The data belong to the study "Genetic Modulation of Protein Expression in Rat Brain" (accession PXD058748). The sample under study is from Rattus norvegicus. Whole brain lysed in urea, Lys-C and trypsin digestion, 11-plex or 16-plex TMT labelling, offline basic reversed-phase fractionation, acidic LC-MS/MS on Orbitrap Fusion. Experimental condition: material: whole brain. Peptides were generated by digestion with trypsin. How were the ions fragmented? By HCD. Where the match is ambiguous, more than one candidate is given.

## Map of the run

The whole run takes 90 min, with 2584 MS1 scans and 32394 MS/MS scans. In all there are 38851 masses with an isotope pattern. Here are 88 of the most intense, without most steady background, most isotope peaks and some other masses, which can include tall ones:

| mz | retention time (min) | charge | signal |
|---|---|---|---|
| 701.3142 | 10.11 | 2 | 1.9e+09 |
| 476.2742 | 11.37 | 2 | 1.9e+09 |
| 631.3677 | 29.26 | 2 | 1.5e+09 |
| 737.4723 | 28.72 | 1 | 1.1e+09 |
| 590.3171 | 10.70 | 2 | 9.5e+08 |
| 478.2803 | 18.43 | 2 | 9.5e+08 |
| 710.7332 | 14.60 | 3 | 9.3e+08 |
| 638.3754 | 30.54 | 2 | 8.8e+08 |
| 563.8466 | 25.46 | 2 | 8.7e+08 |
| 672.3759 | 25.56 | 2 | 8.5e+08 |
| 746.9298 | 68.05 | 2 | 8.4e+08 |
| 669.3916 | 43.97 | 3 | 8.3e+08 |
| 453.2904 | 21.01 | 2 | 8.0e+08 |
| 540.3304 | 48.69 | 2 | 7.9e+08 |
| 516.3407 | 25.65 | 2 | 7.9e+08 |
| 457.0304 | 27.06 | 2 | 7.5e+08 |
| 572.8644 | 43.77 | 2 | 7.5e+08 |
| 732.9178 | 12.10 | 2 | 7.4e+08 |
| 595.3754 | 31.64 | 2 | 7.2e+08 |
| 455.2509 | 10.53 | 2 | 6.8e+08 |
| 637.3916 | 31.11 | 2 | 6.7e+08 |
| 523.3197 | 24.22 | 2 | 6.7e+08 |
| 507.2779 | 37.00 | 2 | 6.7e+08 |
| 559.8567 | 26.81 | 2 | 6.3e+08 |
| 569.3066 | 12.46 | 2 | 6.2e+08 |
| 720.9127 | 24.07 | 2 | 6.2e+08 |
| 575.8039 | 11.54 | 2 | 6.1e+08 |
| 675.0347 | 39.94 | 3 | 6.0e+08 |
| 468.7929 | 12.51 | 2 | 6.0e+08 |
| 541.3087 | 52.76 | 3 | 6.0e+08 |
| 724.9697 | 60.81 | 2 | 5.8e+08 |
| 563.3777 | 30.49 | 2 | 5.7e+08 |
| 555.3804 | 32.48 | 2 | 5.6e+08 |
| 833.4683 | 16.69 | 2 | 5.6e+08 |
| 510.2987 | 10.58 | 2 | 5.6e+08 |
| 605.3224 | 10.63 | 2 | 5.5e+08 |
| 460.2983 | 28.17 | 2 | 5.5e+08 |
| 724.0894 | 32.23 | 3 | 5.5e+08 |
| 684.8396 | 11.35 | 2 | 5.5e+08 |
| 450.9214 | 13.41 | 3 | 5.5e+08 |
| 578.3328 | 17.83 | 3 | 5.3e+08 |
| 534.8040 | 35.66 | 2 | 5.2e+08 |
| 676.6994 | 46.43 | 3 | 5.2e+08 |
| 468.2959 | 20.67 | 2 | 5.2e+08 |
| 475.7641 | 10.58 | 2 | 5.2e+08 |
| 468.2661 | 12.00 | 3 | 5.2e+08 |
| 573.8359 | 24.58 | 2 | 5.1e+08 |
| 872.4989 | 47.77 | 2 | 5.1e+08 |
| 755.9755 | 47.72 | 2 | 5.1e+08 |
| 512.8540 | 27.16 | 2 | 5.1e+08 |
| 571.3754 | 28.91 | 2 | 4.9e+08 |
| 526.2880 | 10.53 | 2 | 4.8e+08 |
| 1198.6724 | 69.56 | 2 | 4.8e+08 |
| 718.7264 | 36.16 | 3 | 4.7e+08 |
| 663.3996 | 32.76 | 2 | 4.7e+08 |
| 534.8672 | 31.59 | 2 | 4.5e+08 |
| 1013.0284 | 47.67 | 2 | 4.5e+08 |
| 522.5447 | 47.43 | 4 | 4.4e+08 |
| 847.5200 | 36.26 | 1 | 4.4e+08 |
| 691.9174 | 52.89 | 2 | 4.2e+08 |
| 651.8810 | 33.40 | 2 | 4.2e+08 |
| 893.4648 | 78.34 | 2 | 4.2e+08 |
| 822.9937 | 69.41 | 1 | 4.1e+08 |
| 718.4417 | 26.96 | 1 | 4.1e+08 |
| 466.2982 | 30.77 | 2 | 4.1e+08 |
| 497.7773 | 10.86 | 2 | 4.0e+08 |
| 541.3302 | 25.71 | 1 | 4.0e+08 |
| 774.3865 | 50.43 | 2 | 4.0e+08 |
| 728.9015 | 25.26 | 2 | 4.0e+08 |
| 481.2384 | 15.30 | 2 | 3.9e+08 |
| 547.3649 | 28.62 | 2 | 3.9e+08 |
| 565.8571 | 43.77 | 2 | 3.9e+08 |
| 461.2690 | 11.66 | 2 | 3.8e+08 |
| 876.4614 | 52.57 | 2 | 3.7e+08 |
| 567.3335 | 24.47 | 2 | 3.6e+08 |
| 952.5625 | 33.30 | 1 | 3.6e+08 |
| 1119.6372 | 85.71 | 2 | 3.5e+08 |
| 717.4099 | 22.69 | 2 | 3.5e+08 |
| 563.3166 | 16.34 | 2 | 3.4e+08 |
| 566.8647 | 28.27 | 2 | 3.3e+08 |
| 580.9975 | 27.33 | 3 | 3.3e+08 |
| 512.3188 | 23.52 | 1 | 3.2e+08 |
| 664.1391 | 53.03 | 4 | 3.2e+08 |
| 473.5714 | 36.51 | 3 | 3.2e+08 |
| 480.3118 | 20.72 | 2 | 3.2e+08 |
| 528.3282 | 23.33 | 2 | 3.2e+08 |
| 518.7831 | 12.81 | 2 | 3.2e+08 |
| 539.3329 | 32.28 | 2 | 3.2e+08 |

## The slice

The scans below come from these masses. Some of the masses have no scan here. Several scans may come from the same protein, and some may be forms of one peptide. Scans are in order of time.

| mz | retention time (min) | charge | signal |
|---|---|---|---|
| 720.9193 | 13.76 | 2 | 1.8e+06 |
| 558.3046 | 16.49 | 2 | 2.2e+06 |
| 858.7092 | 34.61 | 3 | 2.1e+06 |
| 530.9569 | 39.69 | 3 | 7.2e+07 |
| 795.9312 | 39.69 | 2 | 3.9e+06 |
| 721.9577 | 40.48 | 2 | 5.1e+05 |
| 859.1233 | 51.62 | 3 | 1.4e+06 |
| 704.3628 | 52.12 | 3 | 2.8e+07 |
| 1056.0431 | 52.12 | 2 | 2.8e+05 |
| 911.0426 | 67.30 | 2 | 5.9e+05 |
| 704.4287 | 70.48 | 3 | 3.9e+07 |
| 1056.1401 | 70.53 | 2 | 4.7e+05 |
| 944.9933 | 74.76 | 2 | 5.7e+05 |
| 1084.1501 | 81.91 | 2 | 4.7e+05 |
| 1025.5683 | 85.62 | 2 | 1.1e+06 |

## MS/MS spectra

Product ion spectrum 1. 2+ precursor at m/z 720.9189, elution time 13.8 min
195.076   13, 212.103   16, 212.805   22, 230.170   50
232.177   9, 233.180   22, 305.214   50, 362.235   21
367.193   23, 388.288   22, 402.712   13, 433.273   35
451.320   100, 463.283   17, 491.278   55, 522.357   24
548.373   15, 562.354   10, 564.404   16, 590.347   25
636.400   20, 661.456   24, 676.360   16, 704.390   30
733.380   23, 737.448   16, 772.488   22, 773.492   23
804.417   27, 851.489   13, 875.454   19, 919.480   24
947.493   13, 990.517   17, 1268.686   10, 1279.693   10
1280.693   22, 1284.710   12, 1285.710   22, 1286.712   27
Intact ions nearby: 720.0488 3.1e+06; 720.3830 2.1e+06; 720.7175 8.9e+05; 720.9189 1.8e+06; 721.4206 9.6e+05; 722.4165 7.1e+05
Assigned peaks: 451.320 (y1), 522.357 (y2), 636.400 (y3), 737.448 (y4), 851.489 (y5), 362.235 (b1), 491.278 (b2), 590.347 (b3), 704.390 (b4), 919.480 (b6), 990.517 (b7), 463.283 (a2), 562.354 (a3), 305.214 (intact tag)
Peptide candidates: {"(tmtpro)-GEVNTNAK(tmtpro)": "99%"}

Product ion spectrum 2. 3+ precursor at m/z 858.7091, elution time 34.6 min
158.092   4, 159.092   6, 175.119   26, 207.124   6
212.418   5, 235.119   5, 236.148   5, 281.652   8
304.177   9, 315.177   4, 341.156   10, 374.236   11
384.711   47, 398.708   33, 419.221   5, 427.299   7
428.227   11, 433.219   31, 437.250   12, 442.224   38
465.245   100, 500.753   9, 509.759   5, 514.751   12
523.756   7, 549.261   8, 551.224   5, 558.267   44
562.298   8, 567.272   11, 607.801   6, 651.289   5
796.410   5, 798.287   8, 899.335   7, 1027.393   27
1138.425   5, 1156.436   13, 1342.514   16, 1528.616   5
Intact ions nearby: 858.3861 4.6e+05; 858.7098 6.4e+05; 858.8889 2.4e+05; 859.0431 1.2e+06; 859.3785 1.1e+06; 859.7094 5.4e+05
Assigned peaks: 175.119 (y1), 551.224 (y4), 798.287 (y6), 899.335 (y7), 1027.393 (y9), 1156.436 (y10), 1342.514 (y11), 1528.616 (y13), 465.245 (b1), 562.298 (b2), 796.410 (b4), 398.708 (b4^2), 442.224 (b5^2), 523.756 (b6^2), 567.272 (b7^2), 158.092 (y1-17), 1138.425 (y10-18), 433.219 (b5-18^2), 514.751 (b6-18^2), 558.267 (b7-18^2), 607.801 (b8-18^2), 437.250 (a1), 207.124 (int PH-28), 235.119 (int PH), 159.092 (imm W)
Peptide candidates: {"(tmtpro)-C(cam)PPHSYSVWEGATSC(cam)TC(cam)DR": "99%"}

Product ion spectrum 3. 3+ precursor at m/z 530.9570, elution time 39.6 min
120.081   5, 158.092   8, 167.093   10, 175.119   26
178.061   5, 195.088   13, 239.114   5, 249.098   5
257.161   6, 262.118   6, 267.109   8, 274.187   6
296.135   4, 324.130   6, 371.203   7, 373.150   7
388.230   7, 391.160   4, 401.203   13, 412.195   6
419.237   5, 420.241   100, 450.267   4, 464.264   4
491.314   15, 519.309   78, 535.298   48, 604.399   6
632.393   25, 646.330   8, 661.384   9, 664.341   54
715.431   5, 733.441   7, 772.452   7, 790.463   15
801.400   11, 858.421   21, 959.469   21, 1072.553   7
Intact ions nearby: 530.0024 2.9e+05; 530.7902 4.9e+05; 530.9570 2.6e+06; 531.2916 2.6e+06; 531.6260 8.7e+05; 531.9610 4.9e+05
Assigned peaks: 175.119 (y1), 274.187 (y2), 388.230 (y3), 535.298 (y4), 664.341 (y5), 801.400 (y6), 401.203 (y6^2), 858.421 (y7), 959.469 (y8), 1072.553 (y9), 420.241 (b1), 519.309 (b2), 632.393 (b3), 733.441 (b4), 790.463 (b5), 464.264 (b6^2), 158.092 (y1-17), 257.161 (y2-17), 371.203 (y3-17), 646.330 (y5-18), 715.431 (b4-18), 772.452 (b5-18), 491.314 (a2), 604.399 (a3), 167.093 (int GH-28), 195.088 (int GH), 239.114 (int HE-28), 249.098 (int HE-18), 262.118 (int FN), 267.109 (int HE), 296.135 (int TGH), 324.130 (int GHE), 373.150 (int EFN-18), 391.160 (int EFN), 120.081 (imm F)
Peptide candidates: {"(tmtpro)-DVLTGHEFNVR": "99%"}

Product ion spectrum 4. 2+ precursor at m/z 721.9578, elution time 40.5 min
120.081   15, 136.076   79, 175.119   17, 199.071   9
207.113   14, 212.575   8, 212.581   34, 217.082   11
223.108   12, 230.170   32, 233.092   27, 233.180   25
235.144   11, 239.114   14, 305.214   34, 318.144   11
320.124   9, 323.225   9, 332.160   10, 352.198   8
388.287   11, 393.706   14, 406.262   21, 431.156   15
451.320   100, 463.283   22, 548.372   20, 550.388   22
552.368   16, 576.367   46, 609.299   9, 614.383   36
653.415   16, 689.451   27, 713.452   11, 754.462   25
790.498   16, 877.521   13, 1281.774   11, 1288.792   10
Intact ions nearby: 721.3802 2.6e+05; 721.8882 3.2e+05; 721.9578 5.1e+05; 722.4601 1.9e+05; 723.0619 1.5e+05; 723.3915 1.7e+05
Assigned peaks: 451.320 (y1), 552.368 (y2), 653.415 (y3), 754.462 (y4), 406.262 (b1), 463.283 (b2), 576.367 (b3), 689.451 (b4), 790.498 (b5), 548.372 (a3), 305.214 (intact tag)
Peptide candidates: {"(tmtpro)-TGLITTTK(tmtpro)": "99%"}

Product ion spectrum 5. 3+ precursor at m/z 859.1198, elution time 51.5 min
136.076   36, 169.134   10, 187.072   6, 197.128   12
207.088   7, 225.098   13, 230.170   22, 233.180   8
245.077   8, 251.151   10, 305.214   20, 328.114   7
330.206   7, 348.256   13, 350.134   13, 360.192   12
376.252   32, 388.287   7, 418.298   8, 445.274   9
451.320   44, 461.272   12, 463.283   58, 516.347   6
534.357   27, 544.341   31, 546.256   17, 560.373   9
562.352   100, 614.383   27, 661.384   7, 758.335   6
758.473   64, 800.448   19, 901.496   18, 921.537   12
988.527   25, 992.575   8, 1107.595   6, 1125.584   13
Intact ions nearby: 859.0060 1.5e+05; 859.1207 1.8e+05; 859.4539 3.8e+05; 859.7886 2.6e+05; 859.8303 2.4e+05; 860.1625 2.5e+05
Assigned peaks: 451.320 (y1), 614.383 (y2), 800.448 (y4), 901.496 (y5), 988.527 (y6), 1125.584 (y7), 376.252 (b1), 463.283 (b2), 562.352 (b3), 758.473 (b5), 921.537 (b6), 992.575 (b7), 1107.595 (b8), 445.274 (b2-18), 544.341 (b3-18), 348.256 (a1), 534.357 (a3), 169.134 (int VP-28), 187.072 (int AD), 197.128 (int VP), 207.088 (int HS-18), 225.098 (int HS), 245.077 (int DE), 251.151 (int LH), 350.134 (int YAD), 360.192 (int PVY), 546.256 (int PVYAD), 136.076 (imm Y), 305.214 (intact tag)
Peptide candidates: {"(tmtpro)-ASVPVYADETLHSTGEYK(tmtpro)": "99%"}

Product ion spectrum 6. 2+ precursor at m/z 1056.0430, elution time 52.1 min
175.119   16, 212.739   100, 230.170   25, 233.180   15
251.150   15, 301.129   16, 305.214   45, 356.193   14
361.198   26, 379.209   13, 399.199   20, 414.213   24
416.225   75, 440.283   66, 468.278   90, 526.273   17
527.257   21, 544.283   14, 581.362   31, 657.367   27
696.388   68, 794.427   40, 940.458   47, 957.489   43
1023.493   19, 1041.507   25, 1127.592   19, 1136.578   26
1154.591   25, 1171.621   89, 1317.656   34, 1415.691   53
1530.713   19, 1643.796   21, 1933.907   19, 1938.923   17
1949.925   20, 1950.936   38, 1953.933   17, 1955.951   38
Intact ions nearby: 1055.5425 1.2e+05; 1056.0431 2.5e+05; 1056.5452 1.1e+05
Assigned peaks: 175.119 (y1), 416.225 (y4), 544.283 (y5), 657.367 (y6), 794.427 (y7), 957.489 (y8), 1171.621 (y10), 1415.691 (y12), 1530.713 (y13), 1643.796 (y14), 468.278 (b1), 581.362 (b2), 696.388 (b3), 940.458 (b5), 1041.507 (b6), 1154.591 (b7), 1317.656 (b8), 399.199 (y4-17), 526.273 (y5-18), 527.257 (y5-17), 1023.493 (b6-18), 1136.578 (b7-18), 440.283 (a1), 251.150 (int HL), 301.129 (int YH), 379.209 (int HLQ), 414.213 (int IYH), 305.214 (intact tag)
Peptide candidates: {"(tmtpro)-YLDEDTIYHLQPSGR": "99%"}

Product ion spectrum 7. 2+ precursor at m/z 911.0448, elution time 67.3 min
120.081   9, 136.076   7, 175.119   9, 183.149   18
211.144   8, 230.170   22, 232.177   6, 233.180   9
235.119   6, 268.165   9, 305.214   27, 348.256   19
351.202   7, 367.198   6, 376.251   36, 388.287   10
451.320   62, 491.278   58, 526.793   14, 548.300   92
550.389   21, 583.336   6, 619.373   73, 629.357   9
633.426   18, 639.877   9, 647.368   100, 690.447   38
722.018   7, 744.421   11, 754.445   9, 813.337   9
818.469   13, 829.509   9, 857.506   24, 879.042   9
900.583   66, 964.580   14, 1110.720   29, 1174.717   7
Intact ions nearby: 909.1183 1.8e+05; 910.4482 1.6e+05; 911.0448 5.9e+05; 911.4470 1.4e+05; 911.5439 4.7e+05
Assigned peaks: 451.320 (y1), 550.389 (y2), 754.445 (y4), 964.580 (y6), 1174.717 (y8), 376.251 (b1), 491.278 (b2), 548.300 (b3), 647.368 (b4), 744.421 (b5), 857.506 (b6), 633.426 (y3-64), 690.447 (y4-64), 900.583 (y6-64), 1110.720 (y8-64), 629.357 (b4-18), 348.256 (a1), 619.373 (a4), 829.509 (a6), 879.042 (p-64^2), 183.149 (int PL-28), 211.144 (int PL), 268.165 (int PIG), 305.214 (intact tag)
Peptide candidates: {"(tmtpro)-ADGVPLPIGM(ox)VK(tmtpro)": "99%"}

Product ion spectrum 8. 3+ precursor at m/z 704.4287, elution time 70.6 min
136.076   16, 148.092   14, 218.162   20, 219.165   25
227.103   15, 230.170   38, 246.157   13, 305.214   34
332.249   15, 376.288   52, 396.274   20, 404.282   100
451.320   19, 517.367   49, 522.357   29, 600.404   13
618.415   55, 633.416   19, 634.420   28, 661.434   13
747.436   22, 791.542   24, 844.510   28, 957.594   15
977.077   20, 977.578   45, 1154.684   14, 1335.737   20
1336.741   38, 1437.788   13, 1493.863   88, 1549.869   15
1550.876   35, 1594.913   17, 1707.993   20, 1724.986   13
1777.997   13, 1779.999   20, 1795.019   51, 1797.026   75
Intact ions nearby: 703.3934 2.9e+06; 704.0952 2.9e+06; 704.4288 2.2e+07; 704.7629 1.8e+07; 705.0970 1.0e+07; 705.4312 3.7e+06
Assigned peaks: 451.320 (y1), 522.357 (y2), 791.542 (y4), 396.274 (y4^2), 1154.684 (y7), 1493.863 (y10), 747.436 (y10^2), 1594.913 (y11), 1707.993 (y12), 404.282 (b1), 517.367 (b2), 618.415 (b3), 844.510 (b5), 957.594 (b6), 661.434 (y3-17), 600.404 (b3-18), 376.288 (a1), 227.103 (int PE), 136.076 (imm Y), 305.214 (intact tag)
Peptide candidates: {"(tmtpro)-VLTPELYAELRAK(tmtpro)": "99%"}

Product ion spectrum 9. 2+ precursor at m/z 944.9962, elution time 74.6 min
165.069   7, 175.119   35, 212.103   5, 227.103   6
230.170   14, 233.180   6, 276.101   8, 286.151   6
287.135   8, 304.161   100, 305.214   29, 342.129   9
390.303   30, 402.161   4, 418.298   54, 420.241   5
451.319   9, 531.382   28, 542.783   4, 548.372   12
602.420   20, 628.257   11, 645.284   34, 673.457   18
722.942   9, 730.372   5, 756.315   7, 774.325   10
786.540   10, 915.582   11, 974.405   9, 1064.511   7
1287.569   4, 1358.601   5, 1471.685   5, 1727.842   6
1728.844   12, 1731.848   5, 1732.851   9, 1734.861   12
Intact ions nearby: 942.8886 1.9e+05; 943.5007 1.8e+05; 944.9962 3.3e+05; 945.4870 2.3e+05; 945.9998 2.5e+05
Assigned peaks: 175.119 (y1), 304.161 (y2), 645.284 (y5), 774.325 (y6), 974.405 (y8), 1287.569 (y11), 1358.601 (y12), 1471.685 (y13), 418.298 (b1), 531.382 (b2), 602.420 (b3), 673.457 (b4), 786.540 (b5), 915.582 (b6), 286.151 (y2-18), 287.135 (y2-17), 402.161 (y3-17), 628.257 (y5-17), 756.315 (y6-18), 390.303 (a1), 227.103 (int EP), 342.129 (int PED), 305.214 (intact tag)
Peptide candidates: {"(tmtpro)-LLAALEAEEPEDER": "99%"}

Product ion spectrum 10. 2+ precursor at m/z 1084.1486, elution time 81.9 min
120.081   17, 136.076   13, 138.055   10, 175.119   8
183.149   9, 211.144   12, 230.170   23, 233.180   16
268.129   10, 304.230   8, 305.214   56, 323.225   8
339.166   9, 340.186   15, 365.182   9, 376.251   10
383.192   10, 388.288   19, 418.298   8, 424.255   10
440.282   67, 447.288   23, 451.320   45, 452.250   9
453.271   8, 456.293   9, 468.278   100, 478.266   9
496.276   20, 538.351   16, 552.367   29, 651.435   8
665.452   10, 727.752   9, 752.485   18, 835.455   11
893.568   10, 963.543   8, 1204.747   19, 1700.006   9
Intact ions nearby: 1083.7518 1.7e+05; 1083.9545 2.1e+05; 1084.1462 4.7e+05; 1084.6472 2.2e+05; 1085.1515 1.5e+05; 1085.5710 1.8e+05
Assigned peaks: 451.320 (y1), 552.367 (y2), 665.452 (y3), 752.485 (y4), 1204.747 (y8), 1700.006 (y13), 468.278 (b1), 963.543 (b6), 440.282 (a1), 183.149 (int LP-28), 211.144 (int LP), 340.186 (int PLE), 383.192 (int PPST), 453.271 (int LPLE), 496.276 (int PPSTL), 136.076 (imm Y), 305.214 (intact tag)
Peptide candidates: {"(tmtpro)-YPPSTLPLEISITK(tmtpro)": "90%"}

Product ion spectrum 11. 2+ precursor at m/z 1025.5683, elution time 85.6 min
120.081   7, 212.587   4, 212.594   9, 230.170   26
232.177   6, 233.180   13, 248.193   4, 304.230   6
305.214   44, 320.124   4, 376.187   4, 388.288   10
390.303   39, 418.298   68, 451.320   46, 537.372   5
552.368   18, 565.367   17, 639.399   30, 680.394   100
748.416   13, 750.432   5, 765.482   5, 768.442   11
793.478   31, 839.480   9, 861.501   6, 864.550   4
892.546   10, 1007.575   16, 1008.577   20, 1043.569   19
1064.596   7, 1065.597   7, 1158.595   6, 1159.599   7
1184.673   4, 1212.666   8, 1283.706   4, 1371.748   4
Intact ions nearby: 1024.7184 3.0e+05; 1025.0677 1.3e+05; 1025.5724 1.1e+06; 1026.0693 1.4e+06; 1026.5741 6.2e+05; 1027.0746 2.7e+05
Assigned peaks: 451.320 (y1), 552.368 (y2), 639.399 (y3), 768.442 (y4), 839.480 (y5), 1043.569 (y7), 1158.595 (y8), 418.298 (b1), 565.367 (b2), 680.394 (b3), 793.478 (b4), 892.546 (b5), 1007.575 (b6), 1064.596 (b7), 750.432 (y4-18), 390.303 (a1), 537.372 (a2), 765.482 (a4), 864.550 (a5), 320.124 (int DGF), 376.187 (int FDL), 120.081 (imm F), 305.214 (intact tag), 1008.577 (b6+i), 1065.597 (b7+i), 1159.599 (y8+i)
Peptide candidates: {"(tmtpro)-LFDLVDGFAESTK(tmtpro)": "99%"}

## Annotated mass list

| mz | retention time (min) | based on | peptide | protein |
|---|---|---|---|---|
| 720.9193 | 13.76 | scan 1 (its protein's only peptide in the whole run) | (tmtpro)-GEVNTNAK(tmtpro) | Lgals8 (rests on one peptide) |
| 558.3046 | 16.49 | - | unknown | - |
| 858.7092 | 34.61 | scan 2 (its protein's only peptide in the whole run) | (tmtpro)-C(cam)PPHSYSVWEGATSC(cam)TC(cam)DR | Epha4 (rests on one peptide) |
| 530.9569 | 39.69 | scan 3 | (tmtpro)-DVLTGHEFNVR | Gpd2 |
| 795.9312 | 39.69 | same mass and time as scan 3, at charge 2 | (tmtpro)-DVLTGHEFNVR | Gpd2 |
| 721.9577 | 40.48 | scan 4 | (tmtpro)-TGLITTTK(tmtpro) | Fat2 |
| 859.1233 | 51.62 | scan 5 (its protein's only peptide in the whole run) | (tmtpro)-ASVPVYADETLHSTGEYK(tmtpro) | Ajap1 (rests on one peptide) |
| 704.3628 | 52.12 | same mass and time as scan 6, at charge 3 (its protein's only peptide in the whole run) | (tmtpro)-YLDEDTIYHLQPSGR | Mat2a (or a close relative) (rests on one peptide) |
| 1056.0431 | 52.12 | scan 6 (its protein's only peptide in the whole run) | (tmtpro)-YLDEDTIYHLQPSGR | Mat2a (or a close relative) (rests on one peptide) |
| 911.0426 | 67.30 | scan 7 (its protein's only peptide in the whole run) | (tmtpro)-ADGVPLPIGM(ox)VK(tmtpro) | Icam1 (rests on one peptide) |
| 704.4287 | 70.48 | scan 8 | (tmtpro)-VLTPELYAELRAK(tmtpro) | Ckb |
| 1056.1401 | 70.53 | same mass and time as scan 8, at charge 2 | (tmtpro)-VLTPELYAELRAK(tmtpro) | Ckb |
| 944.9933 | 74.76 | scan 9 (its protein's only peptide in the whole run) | (tmtpro)-LLAALEAEEPEDER | Hnrnpul1 (rests on one peptide) |
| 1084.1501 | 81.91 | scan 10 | (tmtpro)-YPPSTLPLEISITK(tmtpro) | Fat2 |
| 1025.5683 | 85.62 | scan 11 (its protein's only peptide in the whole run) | (tmtpro)-LFDLVDGFAESTK(tmtpro) | Nf1 (rests on one peptide) |

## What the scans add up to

- Scans 4 and 10: 2 peptides of Protocadherin Fat 2 (Fat2, O88277). These scans cover residues 412-419 and 3529-3542 of its 4351 residues.